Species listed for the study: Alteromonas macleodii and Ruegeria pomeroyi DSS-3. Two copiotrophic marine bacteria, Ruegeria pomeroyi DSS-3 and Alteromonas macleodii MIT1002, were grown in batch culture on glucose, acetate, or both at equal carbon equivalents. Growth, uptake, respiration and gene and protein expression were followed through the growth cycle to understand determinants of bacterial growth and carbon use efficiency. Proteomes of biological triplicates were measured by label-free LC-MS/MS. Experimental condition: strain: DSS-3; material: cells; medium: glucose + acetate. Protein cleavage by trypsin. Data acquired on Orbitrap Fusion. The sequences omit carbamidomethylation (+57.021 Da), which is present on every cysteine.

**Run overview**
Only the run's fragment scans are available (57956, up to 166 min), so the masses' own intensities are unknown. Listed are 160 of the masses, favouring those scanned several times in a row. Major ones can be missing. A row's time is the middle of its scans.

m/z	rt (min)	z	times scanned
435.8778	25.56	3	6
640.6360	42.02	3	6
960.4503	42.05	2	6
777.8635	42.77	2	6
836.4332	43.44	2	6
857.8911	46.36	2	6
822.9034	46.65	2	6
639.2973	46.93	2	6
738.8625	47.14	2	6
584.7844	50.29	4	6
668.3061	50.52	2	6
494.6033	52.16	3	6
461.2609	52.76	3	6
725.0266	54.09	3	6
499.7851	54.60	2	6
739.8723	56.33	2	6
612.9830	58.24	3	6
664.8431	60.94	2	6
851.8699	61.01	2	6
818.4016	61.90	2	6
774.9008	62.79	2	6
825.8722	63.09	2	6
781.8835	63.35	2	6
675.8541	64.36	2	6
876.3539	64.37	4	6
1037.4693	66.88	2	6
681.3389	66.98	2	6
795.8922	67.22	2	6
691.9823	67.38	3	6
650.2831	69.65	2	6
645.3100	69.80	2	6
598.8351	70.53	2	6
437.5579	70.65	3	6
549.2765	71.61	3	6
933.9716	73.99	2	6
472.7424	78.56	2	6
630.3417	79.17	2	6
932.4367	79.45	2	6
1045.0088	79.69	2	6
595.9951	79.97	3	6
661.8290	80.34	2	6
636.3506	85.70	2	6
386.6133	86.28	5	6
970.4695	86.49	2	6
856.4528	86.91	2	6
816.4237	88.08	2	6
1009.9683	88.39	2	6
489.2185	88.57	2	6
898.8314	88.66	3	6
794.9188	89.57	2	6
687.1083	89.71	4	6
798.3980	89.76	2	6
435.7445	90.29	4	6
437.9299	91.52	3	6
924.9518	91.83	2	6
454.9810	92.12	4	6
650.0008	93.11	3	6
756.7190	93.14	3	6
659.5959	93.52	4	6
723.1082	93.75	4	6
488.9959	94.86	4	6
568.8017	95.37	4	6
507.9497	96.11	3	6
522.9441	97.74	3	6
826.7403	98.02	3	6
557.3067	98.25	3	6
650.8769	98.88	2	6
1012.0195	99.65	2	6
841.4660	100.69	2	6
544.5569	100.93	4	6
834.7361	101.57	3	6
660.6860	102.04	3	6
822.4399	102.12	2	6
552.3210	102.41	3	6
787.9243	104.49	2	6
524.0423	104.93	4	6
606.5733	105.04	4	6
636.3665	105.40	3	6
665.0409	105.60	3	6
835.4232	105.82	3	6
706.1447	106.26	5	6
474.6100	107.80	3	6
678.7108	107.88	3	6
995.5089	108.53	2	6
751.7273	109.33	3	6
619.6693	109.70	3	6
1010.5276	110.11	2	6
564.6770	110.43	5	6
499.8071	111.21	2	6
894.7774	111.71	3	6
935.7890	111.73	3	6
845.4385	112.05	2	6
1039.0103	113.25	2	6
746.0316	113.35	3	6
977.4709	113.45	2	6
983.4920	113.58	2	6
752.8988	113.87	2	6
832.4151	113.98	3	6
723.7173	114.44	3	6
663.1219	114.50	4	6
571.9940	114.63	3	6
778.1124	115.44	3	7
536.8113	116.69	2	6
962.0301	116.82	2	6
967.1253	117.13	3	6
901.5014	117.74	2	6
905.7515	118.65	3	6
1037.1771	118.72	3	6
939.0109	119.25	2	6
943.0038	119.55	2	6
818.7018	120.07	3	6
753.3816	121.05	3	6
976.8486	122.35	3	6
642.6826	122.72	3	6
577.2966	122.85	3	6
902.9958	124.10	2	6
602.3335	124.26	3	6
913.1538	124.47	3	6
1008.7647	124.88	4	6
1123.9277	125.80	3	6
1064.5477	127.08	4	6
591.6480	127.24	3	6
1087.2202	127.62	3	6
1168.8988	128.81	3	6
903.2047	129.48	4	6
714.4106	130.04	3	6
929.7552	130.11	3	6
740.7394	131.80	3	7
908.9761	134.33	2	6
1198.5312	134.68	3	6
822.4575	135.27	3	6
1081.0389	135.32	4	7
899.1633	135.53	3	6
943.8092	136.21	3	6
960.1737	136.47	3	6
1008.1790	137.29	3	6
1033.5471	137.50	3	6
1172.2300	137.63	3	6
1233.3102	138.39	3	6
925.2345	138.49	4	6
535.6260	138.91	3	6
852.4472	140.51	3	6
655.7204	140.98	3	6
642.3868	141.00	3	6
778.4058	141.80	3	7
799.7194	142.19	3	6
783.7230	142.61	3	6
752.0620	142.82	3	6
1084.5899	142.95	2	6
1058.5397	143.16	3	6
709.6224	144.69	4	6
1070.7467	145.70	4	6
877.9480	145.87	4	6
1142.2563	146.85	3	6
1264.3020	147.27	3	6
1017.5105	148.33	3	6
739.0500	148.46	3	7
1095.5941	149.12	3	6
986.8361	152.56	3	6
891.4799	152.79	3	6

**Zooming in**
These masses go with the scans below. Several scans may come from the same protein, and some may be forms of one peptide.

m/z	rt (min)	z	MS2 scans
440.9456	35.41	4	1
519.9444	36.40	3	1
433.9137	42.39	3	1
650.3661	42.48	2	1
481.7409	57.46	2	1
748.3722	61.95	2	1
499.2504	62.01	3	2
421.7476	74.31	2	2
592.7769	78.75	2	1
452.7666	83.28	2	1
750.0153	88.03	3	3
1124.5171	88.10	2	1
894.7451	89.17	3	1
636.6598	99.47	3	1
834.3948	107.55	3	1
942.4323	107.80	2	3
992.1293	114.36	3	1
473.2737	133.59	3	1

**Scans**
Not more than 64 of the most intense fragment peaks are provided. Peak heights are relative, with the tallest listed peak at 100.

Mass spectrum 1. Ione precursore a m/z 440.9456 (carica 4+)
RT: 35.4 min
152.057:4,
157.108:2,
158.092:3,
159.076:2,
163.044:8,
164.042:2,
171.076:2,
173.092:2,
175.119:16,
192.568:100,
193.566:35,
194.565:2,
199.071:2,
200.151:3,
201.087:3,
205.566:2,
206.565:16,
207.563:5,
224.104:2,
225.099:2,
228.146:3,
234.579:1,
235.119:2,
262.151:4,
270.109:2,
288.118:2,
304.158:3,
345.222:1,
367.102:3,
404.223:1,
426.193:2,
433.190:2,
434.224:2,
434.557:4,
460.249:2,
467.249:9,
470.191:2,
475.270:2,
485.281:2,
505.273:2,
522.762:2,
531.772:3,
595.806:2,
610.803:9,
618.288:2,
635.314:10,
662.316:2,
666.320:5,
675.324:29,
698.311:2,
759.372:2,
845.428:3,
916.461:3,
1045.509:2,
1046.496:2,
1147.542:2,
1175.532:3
Best candidate: MRITCPHCGDRDSR, probability 90%
From: Sarcosine oxidase, delta subunit family (SPO1745, Q5LSM2)
Ion assignments: 157.108 y1-H2O, 158.092 y1-NH3, 175.119 y1, 262.151 y2, 433.190 y7(2+), 662.316 b5, 759.372 b6

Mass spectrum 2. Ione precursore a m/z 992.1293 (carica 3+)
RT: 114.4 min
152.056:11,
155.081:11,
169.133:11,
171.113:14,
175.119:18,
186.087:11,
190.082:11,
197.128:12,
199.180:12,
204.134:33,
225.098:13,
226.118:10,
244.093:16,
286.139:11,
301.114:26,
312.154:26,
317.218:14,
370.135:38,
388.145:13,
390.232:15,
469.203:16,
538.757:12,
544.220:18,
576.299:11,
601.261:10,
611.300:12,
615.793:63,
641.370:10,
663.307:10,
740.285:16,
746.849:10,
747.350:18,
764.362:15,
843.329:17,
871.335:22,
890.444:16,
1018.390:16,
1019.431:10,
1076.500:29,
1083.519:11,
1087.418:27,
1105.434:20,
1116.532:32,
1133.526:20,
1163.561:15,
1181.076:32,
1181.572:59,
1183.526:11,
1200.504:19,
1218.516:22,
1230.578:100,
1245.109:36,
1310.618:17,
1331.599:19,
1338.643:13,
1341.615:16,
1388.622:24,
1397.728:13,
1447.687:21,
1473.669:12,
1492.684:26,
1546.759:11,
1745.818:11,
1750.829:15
Best candidate: SHANQSDMFSLLGIDQPGPTNTCDALGK, probability 99%
From: Helicase ATP-binding domain-containing protein (SPO1233, Q5LU25)
Ion assignments: 155.081 int PG, 171.113 int LG, 186.087 int AN, 204.134 y2, 225.098 b2, 226.118 int QP, 244.093 int DQ, 286.139 int GID, 317.218 y3, 538.757 y10(2+), 544.220 b10-H2O(2+), 615.793 y12(2+), 663.307 y6, 740.285 b7, 764.362 y7, 871.335 b8, 1018.390 b9, 1076.500 y10, 1087.418 b10-H2O, 1105.434 b10, 1133.526 y11, 1200.504 b11-H2O, 1218.516 b11, 1230.578 y12, 1331.599 b12, 1341.615 y13-NH3, 1388.622 b13, 1473.669 y14

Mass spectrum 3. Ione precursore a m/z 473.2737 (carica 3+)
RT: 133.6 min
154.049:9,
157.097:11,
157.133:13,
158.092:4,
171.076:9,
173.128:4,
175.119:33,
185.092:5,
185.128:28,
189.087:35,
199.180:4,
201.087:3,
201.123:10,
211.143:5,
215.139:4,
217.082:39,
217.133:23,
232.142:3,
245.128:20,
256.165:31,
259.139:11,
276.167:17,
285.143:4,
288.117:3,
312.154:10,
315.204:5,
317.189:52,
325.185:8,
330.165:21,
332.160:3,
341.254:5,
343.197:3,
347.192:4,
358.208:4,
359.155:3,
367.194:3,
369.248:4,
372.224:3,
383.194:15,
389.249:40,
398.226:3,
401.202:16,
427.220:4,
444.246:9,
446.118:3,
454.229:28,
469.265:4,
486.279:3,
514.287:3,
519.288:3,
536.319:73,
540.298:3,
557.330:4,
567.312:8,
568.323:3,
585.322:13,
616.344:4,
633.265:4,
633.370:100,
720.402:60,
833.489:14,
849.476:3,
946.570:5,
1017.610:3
Best candidate: SELAALISPFLTR, probability 99%
From: Helicase ATP-binding domain-containing protein (SPO1233, Q5LU25)
Ion assignments: 157.097 int SP-CO, 157.133 int LA-CO, 158.092 y1-NH3, 173.128 int IS-CO, 175.119 y1, 185.092 int SP, 185.128 int LA, 189.087 a2, 201.123 int IS, 215.139 int LT, 217.082 b2, 217.133 int PF-CO, 245.128 int PF, 256.165 int LAA, 259.139 y2-NH3, 276.167 y2, 312.154 b3-H2O, 317.189 y5(2+), 330.165 b3, 332.160 int SPF, 369.248 int LAAL, 372.224 y3-NH3, 383.194 b4-H2O, 389.249 y3, 401.202 b4, 454.229 b5-H2O, 519.288 y4-NH3, 536.319 y4, 557.330 a6, 567.312 b6-H2O, 585.322 b6, 616.344 y5-NH3, 633.370 y5, 720.402 y6, 833.489 y7, 946.570 y8, 1017.610 y9

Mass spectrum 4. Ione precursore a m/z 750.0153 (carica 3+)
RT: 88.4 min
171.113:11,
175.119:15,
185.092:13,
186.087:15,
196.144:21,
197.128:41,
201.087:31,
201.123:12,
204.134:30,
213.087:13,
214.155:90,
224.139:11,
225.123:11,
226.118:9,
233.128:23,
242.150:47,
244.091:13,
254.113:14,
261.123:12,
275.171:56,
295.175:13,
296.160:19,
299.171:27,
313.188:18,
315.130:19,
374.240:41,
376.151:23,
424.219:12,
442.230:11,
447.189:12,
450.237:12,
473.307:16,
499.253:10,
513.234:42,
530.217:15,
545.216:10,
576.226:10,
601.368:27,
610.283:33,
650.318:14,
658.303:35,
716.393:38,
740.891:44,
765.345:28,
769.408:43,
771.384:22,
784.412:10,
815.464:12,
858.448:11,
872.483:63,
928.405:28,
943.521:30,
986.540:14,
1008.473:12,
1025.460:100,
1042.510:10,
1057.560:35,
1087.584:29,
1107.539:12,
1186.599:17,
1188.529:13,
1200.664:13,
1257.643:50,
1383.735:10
Best candidate: ADKDDILSTTYPYDAEMTAK, probability 90%
From: NDP-polyphosphate phosphotransferase 3 (SPO1727, Q5LSN8)
Ion assignments: 201.123 y2-NH3, 376.151 int PYD, 447.189 int PYDA, 450.237 y4, 513.234 y9(2+), 545.216 b5, 576.226 int PYDAE, 650.318 y6, 658.303 b6, 765.345 y7, 771.384 b7, 928.405 y8, 1025.460 y9, 1042.510 b10-H2O, 1188.529 y10
Probable second peptide in the scan: QIAENAGVDGAVVAGK [z=2] - 204.134 y2, 242.150 b2, 275.171 y3, 313.188 b3, 374.240 y4, 442.230 b4, 473.307 y5, 601.368 y7, 716.393 y8, 815.464 y9, 872.483 y10, 943.521 y11, 1057.560 y12, 1186.599 y13, 1257.643 y14

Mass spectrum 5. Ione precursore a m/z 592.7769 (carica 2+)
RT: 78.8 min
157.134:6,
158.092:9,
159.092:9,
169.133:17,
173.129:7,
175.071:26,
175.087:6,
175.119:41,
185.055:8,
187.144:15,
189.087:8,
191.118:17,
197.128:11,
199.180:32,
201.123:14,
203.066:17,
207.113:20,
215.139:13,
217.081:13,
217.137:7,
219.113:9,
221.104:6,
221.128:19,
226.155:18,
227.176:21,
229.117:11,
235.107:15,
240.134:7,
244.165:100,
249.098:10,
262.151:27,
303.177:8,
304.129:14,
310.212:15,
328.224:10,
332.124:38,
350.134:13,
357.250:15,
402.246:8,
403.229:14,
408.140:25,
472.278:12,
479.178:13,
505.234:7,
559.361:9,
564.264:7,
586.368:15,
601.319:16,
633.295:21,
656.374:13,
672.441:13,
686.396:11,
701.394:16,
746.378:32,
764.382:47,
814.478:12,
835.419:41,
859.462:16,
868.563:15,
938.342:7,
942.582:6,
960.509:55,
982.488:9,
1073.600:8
Best candidate: DSFAYEDLPK, probability 99%
From: Helicase ATP-binding domain-containing protein (SPO1233, Q5LU25)
Ion assignments: 175.071 a2, 185.055 b2-H2O, 203.066 b2, 226.155 y2-H2O, 244.165 y2, 332.124 b3-H2O, 350.134 b3, 357.250 y3, 408.140 int YED, 472.278 y4, 479.178 int AYED, 601.319 y5, 746.378 y6-H2O, 764.382 y6, 835.419 y7, 982.488 y8

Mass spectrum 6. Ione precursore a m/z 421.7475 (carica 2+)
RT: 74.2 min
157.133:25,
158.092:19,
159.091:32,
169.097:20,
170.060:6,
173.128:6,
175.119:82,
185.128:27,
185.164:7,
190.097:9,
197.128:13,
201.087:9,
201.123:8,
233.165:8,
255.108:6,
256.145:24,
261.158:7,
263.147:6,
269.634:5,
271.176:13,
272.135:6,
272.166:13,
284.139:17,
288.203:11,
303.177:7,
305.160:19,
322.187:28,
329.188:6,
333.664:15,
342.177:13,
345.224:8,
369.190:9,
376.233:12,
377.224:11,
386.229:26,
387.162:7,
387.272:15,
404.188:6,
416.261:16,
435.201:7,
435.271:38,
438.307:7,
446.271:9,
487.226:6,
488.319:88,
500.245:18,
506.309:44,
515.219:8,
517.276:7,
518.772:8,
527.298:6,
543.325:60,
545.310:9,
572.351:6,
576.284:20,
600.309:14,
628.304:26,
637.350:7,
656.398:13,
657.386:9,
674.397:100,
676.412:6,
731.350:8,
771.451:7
Best candidate: APWTVIR, probability 99%
From: NDP-polyphosphate phosphotransferase 3 (SPO1727, Q5LSN8)
Ion assignments: 158.092 y1-NH3, 159.091 immonium W, 169.097 b2, 173.128 int TV-CO, 175.119 y1, 201.123 int TV, 256.145 int PW-CO, 271.176 y2-NH3, 284.139 int PW, 288.203 y2, 329.188 y5-NH3(2+), 377.224 y6-H2O(2+), 386.229 y6(2+), 387.272 y3, 488.319 y4, 674.397 y5, 771.451 y6
Probable second peptide in the scan: LDRDQMALFR [z=3] - 322.187 y2, 435.271 y3, 500.245 b4, 506.309 y4, 628.304 b5, 637.350 y5

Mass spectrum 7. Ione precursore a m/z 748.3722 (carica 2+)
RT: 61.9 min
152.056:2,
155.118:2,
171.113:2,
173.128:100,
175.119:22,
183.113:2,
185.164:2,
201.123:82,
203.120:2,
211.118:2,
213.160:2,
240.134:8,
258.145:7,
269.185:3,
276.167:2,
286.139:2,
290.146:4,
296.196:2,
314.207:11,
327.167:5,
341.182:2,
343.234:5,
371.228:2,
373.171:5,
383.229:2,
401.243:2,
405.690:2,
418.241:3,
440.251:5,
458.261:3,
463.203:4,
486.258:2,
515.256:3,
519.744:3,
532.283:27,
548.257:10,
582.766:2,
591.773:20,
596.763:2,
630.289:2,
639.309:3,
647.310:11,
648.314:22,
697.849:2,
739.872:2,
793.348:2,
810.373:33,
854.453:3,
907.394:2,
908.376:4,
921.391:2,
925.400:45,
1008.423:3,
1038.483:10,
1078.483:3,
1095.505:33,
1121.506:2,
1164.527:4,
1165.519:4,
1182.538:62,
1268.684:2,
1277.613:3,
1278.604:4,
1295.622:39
Best candidate: TVLSGIDYDNKDR, probability 99%
From: NDP-polyphosphate phosphotransferase 3 (SPO1727, Q5LSN8)
Ion assignments: 171.113 int GI, 173.128 a2, 175.119 y1, 183.113 b2-H2O, 185.164 int VL-CO, 201.123 b2, 213.160 int VL, 240.134 int LSG-H2O, 258.145 int LSG, 286.139 int GID, 290.146 y2, 296.196 b3-H2O, 314.207 b3, 371.228 int LSGI, 373.171 int SGID, 383.229 b4-H2O, 401.243 b4, 405.690 y6(2+), 418.241 y3, 440.251 b5-H2O, 458.261 b5, 463.203 y7(2+), 515.256 y4-NH3, 519.744 y8(2+), 532.283 y4, 548.257 y9(2+), 582.766 y10-H2O(2+), 591.773 y10(2+), 630.289 y5-NH3, 639.309 y11-H2O(2+), 647.310 y5, 648.314 y11(2+), 697.849 y12(2+), 793.348 y6-NH3, 810.373 y6, 907.394 y7-H2O, 908.376 y7-NH3, 925.400 y7, 1038.483 y8, 1078.483 y9-NH3, 1095.505 y9, 1164.527 y10-H2O, 1165.519 y10-NH3, 1182.538 y10, 1277.613 y11-H2O, 1278.604 y11-NH3, 1295.622 y11

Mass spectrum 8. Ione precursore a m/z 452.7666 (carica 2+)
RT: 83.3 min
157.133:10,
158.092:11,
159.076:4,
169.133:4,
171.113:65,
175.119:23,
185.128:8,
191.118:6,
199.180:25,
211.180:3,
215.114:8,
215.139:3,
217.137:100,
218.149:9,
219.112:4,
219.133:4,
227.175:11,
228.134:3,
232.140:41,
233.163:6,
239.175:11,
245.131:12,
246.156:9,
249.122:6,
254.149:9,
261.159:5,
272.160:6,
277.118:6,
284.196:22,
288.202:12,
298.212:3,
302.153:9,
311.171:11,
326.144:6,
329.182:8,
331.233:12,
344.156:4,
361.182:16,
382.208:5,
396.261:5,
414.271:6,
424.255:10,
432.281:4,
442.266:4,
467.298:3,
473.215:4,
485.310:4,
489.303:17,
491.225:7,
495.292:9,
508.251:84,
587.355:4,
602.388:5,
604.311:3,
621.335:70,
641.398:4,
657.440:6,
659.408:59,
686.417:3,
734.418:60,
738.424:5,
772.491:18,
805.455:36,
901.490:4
Best candidate: VALLFEGR, probability 65%; or VAILFEGR, probability 35%
From: NDP-polyphosphate phosphotransferase 3 (SPO1727, Q5LSN8)
Ion assignments for the first candidate: 157.133 int AL-CO, 158.092 y1-NH3, 171.113 b2, 175.119 y1, 185.128 int AL, 199.180 int LL-CO, 215.114 y2-NH3, 227.175 int LL, 232.140 y2, 233.163 int LF-CO, 249.122 int FE-CO, 261.159 int LF, 277.118 int FE, 284.196 b3, 298.212 int ALL, 311.171 y5(2+), 344.156 y3-NH3, 361.182 y3, 491.225 y4-NH3, 508.251 y4, 604.311 y5-NH3, 621.335 y5, 734.418 y6, 805.455 y7
Probable second peptide in the scan: MLGLGTLAK [z=2] - 218.149 y2, 245.131 b2, 302.153 b3, 331.233 y3, 432.281 y4, 489.303 y5, 602.388 y6, 659.408 y7, 772.491 y8

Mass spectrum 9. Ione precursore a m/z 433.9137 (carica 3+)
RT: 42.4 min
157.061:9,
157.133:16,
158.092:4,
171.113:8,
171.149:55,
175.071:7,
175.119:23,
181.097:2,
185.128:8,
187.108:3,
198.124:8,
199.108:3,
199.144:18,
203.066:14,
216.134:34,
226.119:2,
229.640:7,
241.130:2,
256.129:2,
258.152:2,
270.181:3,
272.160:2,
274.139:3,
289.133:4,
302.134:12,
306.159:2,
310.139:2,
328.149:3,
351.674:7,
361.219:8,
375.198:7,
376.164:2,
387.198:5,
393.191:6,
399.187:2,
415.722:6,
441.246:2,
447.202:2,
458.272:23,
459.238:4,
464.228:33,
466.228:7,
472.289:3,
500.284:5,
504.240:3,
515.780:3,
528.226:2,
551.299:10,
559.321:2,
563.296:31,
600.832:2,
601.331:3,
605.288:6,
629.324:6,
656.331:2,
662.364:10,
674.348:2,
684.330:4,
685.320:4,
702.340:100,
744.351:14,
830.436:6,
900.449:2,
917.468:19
Best candidate: VVALSKPTEAER, probability 99%
From: NDP-polyphosphate phosphotransferase 3 (SPO1727, Q5LSN8)
Ion assignments: 157.133 int AL-CO, 158.092 y1-NH3, 171.113 int VA, 171.149 a2, 175.119 y1, 181.097 int PT-H2O, 185.128 int AL, 198.124 int SK-H2O, 199.108 int PT, 199.144 b2, 216.134 int SK, 270.181 b3, 272.160 int ALS, 302.134 int TEA, 310.139 int PTE-H2O, 328.149 int PTE, 351.674 y6(2+), 375.198 y3, 399.187 int PTEA, 415.722 y7(2+), 459.238 y8(2+), 504.240 y4, 515.780 y9(2+), 528.226 int PTEAE, 551.299 y10(2+), 600.832 y11(2+), 605.288 y5, 684.330 y6-H2O, 685.320 y6-NH3, 702.340 y6, 830.436 y7, 900.449 y8-NH3, 917.468 y8
Probable second peptide in the scan: TRELEDTPSVR [z=3] - 361.219 y3, 387.198 b3, 458.272 y4, 500.284 b4, 559.321 y5, 629.324 b5, 674.348 y6, 744.351 b6

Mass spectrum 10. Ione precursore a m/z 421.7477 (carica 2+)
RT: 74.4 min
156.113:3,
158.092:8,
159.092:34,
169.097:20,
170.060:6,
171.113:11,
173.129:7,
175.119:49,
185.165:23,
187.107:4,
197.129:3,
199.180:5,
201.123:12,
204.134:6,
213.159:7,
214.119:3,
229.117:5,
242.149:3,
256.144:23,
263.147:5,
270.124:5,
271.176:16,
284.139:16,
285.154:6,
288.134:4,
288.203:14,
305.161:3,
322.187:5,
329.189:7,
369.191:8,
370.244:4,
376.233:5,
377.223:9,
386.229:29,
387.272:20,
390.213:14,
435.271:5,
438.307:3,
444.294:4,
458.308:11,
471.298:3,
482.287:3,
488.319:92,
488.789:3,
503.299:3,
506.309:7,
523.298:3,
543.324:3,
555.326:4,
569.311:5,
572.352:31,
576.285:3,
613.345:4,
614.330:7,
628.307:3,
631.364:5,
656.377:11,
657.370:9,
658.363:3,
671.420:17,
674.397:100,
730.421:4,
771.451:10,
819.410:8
Same precursor as scan 6 and at about the same time. Shared peaks include that scan's b2, y1, y2, y3, y4, y5, y6 and y6(2+).
Best candidate: APWTVIR, probability 99%
From: NDP-polyphosphate phosphotransferase 3 (SPO1727, Q5LSN8)
Ion assignments: 158.092 y1-NH3, 159.092 immonium W, 169.097 b2, 173.129 int TV-CO, 175.119 y1, 185.165 int VI-CO, 201.123 int TV, 213.159 int VI, 256.144 int PW-CO, 270.124 int WT-H2O, 271.176 y2-NH3, 284.139 int PW, 288.134 int WT, 288.203 y2, 329.189 y5-NH3(2+), 370.244 y3-NH3, 377.223 y6-H2O(2+), 386.229 y6(2+), 387.272 y3, 488.319 y4, 657.370 y5-NH3, 674.397 y5, 771.451 y6

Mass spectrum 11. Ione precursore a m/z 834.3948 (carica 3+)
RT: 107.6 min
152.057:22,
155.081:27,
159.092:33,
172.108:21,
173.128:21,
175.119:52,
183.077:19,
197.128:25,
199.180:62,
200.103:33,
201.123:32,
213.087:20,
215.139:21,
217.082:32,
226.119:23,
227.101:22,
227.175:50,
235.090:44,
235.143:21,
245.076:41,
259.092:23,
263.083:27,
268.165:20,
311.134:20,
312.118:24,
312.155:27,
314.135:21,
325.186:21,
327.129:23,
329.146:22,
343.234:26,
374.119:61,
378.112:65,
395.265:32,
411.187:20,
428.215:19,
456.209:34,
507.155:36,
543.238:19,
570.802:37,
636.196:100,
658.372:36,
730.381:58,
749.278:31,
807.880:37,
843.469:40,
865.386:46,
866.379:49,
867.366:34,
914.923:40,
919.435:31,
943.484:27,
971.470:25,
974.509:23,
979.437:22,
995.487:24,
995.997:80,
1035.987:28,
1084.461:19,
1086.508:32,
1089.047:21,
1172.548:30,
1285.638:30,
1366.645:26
Best candidate: DTLTELVDACAGDNRPDCPILR, probability 90%
From: Cu(I)-responsive transcriptional regulator (cueR, Q5LVA9)
Ion assignments: 175.119 y1, 217.082 b2, 312.155 b3-H2O, 570.802 y9(2+), 658.372 y5, 807.880 y14(2+), 865.386 y15(2+), 914.923 y16(2+), 971.470 y17(2+), 1035.987 y18(2+), 1086.508 y19(2+), 1366.645 y12-NH3
Probable second peptide in the scan: QAEVAGDMTAQLLNDGQFMHPVK [z=3] - 200.103 b2, 329.146 b3, 343.234 y3, 428.215 b4, 943.484 y8, 1172.548 y10, 1285.638 y11

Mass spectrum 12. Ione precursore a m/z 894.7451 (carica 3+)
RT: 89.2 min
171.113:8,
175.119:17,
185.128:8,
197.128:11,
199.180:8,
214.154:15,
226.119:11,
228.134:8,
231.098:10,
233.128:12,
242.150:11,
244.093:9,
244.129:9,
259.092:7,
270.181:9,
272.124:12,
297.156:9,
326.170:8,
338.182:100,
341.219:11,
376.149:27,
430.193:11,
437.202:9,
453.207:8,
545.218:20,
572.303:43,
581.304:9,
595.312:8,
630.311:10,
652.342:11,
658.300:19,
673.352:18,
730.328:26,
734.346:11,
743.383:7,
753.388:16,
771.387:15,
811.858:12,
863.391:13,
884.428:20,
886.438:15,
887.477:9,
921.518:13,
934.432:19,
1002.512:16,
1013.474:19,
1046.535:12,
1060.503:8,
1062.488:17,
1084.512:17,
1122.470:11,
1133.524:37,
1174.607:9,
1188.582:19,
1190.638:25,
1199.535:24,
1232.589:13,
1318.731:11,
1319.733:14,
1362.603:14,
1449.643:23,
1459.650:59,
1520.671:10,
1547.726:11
Against scan 4, the neutral mass is about 434.19 Da heavier. The peaks in common include scan 4's b5, b6 and b7. Shifted by that mass: that scan's y4 to 884.428 (y7 here), y6 to 1084.512 (y9 here), y7 to 1199.535 (y10 here), y8 to 1362.603 (y11 here), y9 to 1459.650 (y12 here).
Best candidate: ADKDDILSTTYPYDAEMTAKDYR, probability 99%
From: NDP-polyphosphate phosphotransferase 3 (SPO1727, Q5LSN8)
Ion assignments: 175.119 y1, 244.129 int DK, 297.156 b3-H2O, 338.182 y2, 376.149 int PYD, 430.193 b4, 453.207 y3, 545.218 b5, 581.304 y4, 630.311 a6, 652.342 y5, 658.300 b6, 730.328 y12(2+), 753.388 y6, 771.387 b7, 811.858 y13(2+), 884.428 y7, 1013.474 y8, 1084.512 y9, 1199.535 y10, 1362.603 y11, 1459.650 y12

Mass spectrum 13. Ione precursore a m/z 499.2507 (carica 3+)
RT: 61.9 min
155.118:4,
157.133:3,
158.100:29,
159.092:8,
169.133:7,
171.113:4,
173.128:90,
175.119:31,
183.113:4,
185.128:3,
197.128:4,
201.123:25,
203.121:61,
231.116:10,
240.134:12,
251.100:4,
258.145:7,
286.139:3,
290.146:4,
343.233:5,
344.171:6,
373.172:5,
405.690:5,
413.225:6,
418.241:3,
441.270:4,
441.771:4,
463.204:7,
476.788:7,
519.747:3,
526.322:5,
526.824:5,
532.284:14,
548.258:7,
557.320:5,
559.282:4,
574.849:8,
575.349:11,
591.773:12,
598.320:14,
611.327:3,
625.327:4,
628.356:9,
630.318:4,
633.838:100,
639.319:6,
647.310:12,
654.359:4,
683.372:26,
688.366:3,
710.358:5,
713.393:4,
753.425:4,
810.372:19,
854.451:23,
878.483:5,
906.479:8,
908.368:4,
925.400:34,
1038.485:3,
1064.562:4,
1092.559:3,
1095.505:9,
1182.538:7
The same neutral mass as scan 7, at another charge and at about the same time. Recurring here: that scan's y7, y7(2+), y8, y8(2+), y9, y9(2+), y10 and y10(2+).
Best candidate: TVLSGIDYDNKDR, probability 99%
From: NDP-polyphosphate phosphotransferase 3 (SPO1727, Q5LSN8)
Ion assignments: 173.128 a2, 175.119 y1, 183.113 b2-H2O, 201.123 b2, 240.134 int LSG-H2O, 258.145 int LSG, 286.139 int GID, 290.146 y2, 373.172 int SGID, 405.690 y6(2+), 418.241 y3, 463.204 y7(2+), 519.747 y8(2+), 532.284 y4, 548.258 y9(2+), 591.773 y10(2+), 647.310 y5, 810.372 y6, 908.368 y7-NH3, 925.400 y7, 1038.485 y8, 1095.505 y9, 1182.538 y10
Probable second peptide in the scan: ARPESLVIAGPETR [z=3] - 559.282 y5, 630.318 y6, 654.359 b6, 753.425 b7

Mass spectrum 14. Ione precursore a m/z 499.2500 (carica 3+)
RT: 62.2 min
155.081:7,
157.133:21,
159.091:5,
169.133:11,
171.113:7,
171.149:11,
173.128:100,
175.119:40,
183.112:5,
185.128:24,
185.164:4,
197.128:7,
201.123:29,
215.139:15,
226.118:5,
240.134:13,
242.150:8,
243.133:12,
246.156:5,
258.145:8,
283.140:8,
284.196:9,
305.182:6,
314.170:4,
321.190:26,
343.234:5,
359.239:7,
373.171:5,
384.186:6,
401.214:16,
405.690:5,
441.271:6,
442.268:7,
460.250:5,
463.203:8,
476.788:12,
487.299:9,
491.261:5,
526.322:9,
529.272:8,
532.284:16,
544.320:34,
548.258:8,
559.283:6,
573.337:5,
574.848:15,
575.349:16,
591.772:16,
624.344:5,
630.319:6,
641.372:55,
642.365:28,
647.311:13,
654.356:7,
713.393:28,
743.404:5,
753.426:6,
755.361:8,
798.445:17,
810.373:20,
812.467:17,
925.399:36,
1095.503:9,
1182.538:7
The same neutral mass as scan 7, at another charge and at about the same time. The peaks in common include that scan's y6, y6(2+), y7, y7(2+), y9, y9(2+), y10 and y10(2+).
Best candidate: TVLSGIDYDNKDR, probability 99%
From: NDP-polyphosphate phosphotransferase 3 (SPO1727, Q5LSN8)
Ion assignments: 173.128 a2, 175.119 y1, 183.112 b2-H2O, 201.123 b2, 240.134 int LSG-H2O, 258.145 int LSG, 373.171 int SGID, 401.214 y3-NH3, 405.690 y6(2+), 463.203 y7(2+), 532.284 y4, 548.258 y9(2+), 591.772 y10(2+), 647.311 y5, 810.373 y6, 925.399 y7, 1095.503 y9, 1182.538 y10
Probable second peptide in the scan: LEAKLEATPGQLAR [z=3] - 243.133 b2, 246.156 y2, 314.170 b3, 359.239 y3, 442.268 b4, 487.299 y4, 544.320 y5, 641.372 y6

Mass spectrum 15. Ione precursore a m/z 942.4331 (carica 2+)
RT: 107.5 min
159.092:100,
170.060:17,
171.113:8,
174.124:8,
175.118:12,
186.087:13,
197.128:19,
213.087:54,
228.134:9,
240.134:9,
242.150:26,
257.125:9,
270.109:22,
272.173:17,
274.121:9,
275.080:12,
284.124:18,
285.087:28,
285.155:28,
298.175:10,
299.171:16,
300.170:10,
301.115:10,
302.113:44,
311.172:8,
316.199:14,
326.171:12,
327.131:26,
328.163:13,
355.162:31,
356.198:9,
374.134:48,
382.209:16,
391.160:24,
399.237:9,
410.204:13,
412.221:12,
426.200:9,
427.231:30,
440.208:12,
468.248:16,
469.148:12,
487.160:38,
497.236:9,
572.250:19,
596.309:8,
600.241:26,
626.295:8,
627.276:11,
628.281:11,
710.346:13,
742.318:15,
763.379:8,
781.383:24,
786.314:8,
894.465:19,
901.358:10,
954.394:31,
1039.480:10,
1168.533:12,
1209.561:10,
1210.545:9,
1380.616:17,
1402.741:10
Best candidate: AAVGQPDAAICGGPDIWDA, probability 99%
From: NDP-polyphosphate phosphotransferase 3 (SPO1727, Q5LSN8)
Ion assignments: 159.092 immonium W, 228.134 int AVG, 242.150 b3, 270.109 int GPD, 275.080 int CGG, 284.124 int PDA, 285.155 int VGQ, 299.171 b4, 326.171 int PDI, 327.131 int GGPD, 355.162 int PDAA, 382.209 int VGQP, 391.160 y3, 399.237 a5, 410.204 b5-NH3, 427.231 b5, 468.248 int PDAAI, 627.276 int PDIWD, 710.346 b8, 763.379 b9-H2O, 781.383 b9, 894.465 b10, 1168.533 b13, 1380.616 b15

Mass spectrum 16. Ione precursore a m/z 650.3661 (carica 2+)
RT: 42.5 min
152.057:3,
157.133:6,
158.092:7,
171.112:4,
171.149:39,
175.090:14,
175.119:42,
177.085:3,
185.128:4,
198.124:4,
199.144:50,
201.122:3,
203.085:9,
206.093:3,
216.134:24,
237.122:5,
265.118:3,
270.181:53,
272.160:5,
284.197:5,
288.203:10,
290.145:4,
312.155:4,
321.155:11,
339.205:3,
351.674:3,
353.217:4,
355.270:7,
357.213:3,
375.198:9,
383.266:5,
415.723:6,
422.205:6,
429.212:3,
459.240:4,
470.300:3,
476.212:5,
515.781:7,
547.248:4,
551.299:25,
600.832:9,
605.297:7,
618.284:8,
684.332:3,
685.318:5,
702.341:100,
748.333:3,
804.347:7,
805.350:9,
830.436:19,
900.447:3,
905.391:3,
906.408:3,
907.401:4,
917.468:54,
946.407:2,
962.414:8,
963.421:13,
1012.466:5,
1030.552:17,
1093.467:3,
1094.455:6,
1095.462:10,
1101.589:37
The same neutral mass as scan 9, in a different charge state and at about the same time. The peaks in common include that scan's y6(2+), y7, y7(2+), y8, y8(2+), y9(2+), y10(2+) and y11(2+).
Best candidate: VVALSKPTEAER, probability 99%
From: NDP-polyphosphate phosphotransferase 3 (SPO1727, Q5LSN8)
Ion assignments: 157.133 int AL-CO, 158.092 y1-NH3, 171.112 int VA, 171.149 a2, 175.119 y1, 185.128 int AL, 198.124 int SK-H2O, 199.144 b2, 201.122 int LS, 216.134 int SK, 270.181 b3, 272.160 int ALS, 284.197 int VAL, 351.674 y6(2+), 355.270 a4, 375.198 y3, 383.266 b4, 415.723 y7(2+), 459.240 y8(2+), 470.300 b5, 515.781 y9(2+), 551.299 y10(2+), 600.832 y11(2+), 684.332 y6-H2O, 685.318 y6-NH3, 702.341 y6, 830.436 y7, 900.447 y8-NH3, 917.468 y8, 1030.552 y9, 1101.589 y10

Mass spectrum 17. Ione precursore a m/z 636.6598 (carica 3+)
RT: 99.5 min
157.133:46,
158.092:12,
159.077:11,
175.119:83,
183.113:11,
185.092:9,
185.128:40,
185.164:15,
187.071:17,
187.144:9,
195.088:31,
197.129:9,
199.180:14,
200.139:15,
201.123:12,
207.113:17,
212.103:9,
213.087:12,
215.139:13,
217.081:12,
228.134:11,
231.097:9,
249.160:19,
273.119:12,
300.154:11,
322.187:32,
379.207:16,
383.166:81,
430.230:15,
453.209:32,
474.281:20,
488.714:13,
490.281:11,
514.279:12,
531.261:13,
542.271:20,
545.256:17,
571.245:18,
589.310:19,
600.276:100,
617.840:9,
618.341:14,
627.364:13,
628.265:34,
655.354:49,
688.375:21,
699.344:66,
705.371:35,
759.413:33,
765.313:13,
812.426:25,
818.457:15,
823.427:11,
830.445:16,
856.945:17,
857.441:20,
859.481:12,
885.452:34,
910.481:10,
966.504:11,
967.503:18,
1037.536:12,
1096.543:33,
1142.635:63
Best candidate: YIQHLPSAGELVFYDR, probability 99%
From: NDP-polyphosphate phosphotransferase 3 (SPO1727, Q5LSN8)
Ion assignments: 158.092 y1-NH3, 175.119 y1, 249.160 a2, 273.119 y2-NH3, 300.154 int GEL, 379.207 int IQH, 453.209 y3, 514.279 a4, 542.271 b4, 600.276 y4, 627.364 a5, 655.354 b5, 699.344 y5, 812.426 y6, 910.481 b8, 967.503 b9, 1096.543 b10

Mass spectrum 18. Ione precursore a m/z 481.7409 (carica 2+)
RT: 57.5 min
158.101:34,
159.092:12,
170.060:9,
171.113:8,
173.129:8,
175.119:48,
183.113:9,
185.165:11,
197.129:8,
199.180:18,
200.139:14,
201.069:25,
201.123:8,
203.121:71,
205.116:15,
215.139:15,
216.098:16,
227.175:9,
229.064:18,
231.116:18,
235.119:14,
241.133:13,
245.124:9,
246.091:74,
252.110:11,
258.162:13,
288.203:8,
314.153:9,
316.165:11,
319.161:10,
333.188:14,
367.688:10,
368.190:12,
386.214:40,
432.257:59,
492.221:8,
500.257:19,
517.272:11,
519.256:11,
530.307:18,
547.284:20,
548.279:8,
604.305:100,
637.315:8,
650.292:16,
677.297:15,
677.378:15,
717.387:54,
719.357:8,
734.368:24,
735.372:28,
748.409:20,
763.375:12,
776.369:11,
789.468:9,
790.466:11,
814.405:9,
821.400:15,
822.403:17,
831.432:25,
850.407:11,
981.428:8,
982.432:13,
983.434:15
Best candidate: MNIGDVASR, probability 99%
From: Cu(I)-responsive transcriptional regulator (cueR, Q5LVA9)
Ion assignments: 175.119 y1, 229.064 b2-NH3, 245.124 y2-NH3, 246.091 b2, 316.165 y3-NH3, 333.188 y3, 432.257 y4, 547.284 y5, 604.305 y6, 717.387 y7, 814.405 y8-NH3, 831.432 y8

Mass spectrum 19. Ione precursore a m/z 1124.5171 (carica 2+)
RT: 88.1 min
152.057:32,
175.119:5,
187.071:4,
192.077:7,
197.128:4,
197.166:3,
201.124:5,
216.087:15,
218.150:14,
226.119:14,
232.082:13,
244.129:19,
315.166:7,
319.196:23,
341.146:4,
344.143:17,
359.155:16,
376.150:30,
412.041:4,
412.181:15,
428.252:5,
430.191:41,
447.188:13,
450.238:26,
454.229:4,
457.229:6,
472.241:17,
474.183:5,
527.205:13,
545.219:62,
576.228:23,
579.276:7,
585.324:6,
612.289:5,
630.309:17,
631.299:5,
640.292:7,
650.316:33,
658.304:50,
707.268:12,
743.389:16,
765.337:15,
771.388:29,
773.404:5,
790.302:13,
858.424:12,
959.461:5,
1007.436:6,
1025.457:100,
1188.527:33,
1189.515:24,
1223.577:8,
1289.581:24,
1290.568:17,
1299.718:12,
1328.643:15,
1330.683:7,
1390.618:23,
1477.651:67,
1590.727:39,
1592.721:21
Same neutral mass as scan 4, in a different charge state and at about the same time. Shared peaks include that scan's b5, b6, b7, y4, y6, y7, y9 and y10.
Best candidate: ADKDDILSTTYPYDAEMTAK, probability 99%
From: NDP-polyphosphate phosphotransferase 3 (SPO1727, Q5LSN8)
Ion assignments: 187.071 b2, 201.124 y2-NH3, 218.150 y2, 244.129 int DK, 315.166 b3, 319.196 y3, 344.143 int DDI, 359.155 int DKD, 376.150 int PYD, 412.181 b4-H2O, 430.191 b4, 447.188 int PYDA, 450.238 y4, 457.229 int DDIL, 472.241 int KDDI, 474.183 int DKDD, 527.205 b5-H2O, 545.219 b5, 576.228 int PYDAE, 579.276 y5, 612.289 b11(2+), 630.309 a6, 640.292 b6-H2O, 650.316 y6, 658.304 b6, 707.268 int PYDAEM, 743.389 a7, 765.337 y7, 771.388 b7, 858.424 b8, 959.461 b9, 1007.436 y9-H2O, 1025.457 y9, 1188.527 y10, 1223.577 b11, 1289.581 y11, 1390.618 y12, 1477.651 y13, 1590.727 y14

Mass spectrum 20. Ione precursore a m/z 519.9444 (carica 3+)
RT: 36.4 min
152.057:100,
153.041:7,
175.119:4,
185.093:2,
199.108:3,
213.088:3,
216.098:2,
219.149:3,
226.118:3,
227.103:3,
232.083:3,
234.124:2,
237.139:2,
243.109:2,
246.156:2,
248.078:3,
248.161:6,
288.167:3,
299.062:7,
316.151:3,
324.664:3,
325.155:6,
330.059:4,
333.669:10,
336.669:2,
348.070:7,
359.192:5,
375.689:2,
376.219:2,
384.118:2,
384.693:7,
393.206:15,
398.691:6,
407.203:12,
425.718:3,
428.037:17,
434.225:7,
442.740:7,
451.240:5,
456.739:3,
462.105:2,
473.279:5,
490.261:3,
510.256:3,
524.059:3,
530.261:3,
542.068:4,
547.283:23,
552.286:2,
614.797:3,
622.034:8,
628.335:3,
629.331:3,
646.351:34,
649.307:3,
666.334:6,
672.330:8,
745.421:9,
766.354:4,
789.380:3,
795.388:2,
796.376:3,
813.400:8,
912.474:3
Best candidate: KGQHTNFVVGNQTK, probability 99%
From: Helicase ATP-binding domain-containing protein (SPO1233, Q5LU25)
Ion assignments: 248.161 y2, 324.664 b6-H2O(2+), 325.155 b6-NH3(2+), 333.669 b6(2+), 359.192 y3-NH3, 376.219 y3, 398.691 b7-NH3(2+), 407.203 b7(2+), 451.240 b4, 456.739 b8(2+), 490.261 y4, 530.261 y5-NH3, 547.283 y5, 552.286 b5, 628.335 y6-H2O, 629.331 y6-NH3, 646.351 y6, 649.307 b6-NH3, 666.334 b6, 745.421 y7, 795.388 b7-H2O, 796.376 b7-NH3, 813.400 b7, 912.474 b8

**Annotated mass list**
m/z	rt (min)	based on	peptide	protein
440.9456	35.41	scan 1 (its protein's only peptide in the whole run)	MRITCPHCGDRDSR	Sarcosine oxidase, delta subunit family (Q5LSM2) (rests on one peptide)
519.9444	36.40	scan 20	KGQHTNFVVGNQTK	Helicase ATP-binding domain-containing protein (Q5LU25)
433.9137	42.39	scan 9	VVALSKPTEAER	SPO1727
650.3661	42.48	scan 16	VVALSKPTEAER	SPO1727
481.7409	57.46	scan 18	MNIGDVASR	cueR
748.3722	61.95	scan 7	TVLSGIDYDNKDR	SPO1727
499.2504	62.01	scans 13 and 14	TVLSGIDYDNKDR	SPO1727
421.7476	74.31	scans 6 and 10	APWTVIR	SPO1727
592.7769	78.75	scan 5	DSFAYEDLPK	Helicase ATP-binding domain-containing protein (Q5LU25)
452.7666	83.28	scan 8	VALLFEGR (I or L uncertain)	SPO1727
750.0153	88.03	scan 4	ADKDDILSTTYPYDAEMTAK	SPO1727
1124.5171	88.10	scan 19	ADKDDILSTTYPYDAEMTAK	SPO1727
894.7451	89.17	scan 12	ADKDDILSTTYPYDAEMTAKDYR	SPO1727
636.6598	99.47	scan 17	YIQHLPSAGELVFYDR	SPO1727
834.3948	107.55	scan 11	DTLTELVDACAGDNRPDCPILR	cueR
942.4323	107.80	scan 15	AAVGQPDAAICGGPDIWDA	SPO1727
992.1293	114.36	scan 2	SHANQSDMFSLLGIDQPGPTNTCDALGK	Helicase ATP-binding domain-containing protein (Q5LU25)
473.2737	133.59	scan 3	SELAALISPFLTR	Helicase ATP-binding domain-containing protein (Q5LU25)

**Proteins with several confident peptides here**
- Scans 2, 3, 5 and 20: 4 peptides of Helicase ATP-binding domain-containing protein (SPO1233, Q5LU25). These scans cover residues 495-507, 626-653, 701-714 and 1058-1067 of its 1127 residues.
- Scans 4, 6, 7, 8, 9, 10, 12, 13, 14, 15, 16, 17 and 19: 8 peptides of NDP-polyphosphate phosphotransferase 3 (SPO1727, Q5LSN8). These scans cover residues 40-62, 86-93, 116-127, 135-150, 250-256 and 270-301 of its 301 residues.
- Scans 11 and 18: 2 peptides of Cu(I)-responsive transcriptional regulator (cueR, Q5LVA9). These scans cover residues 1-9 and 102-123 of its 129 residues.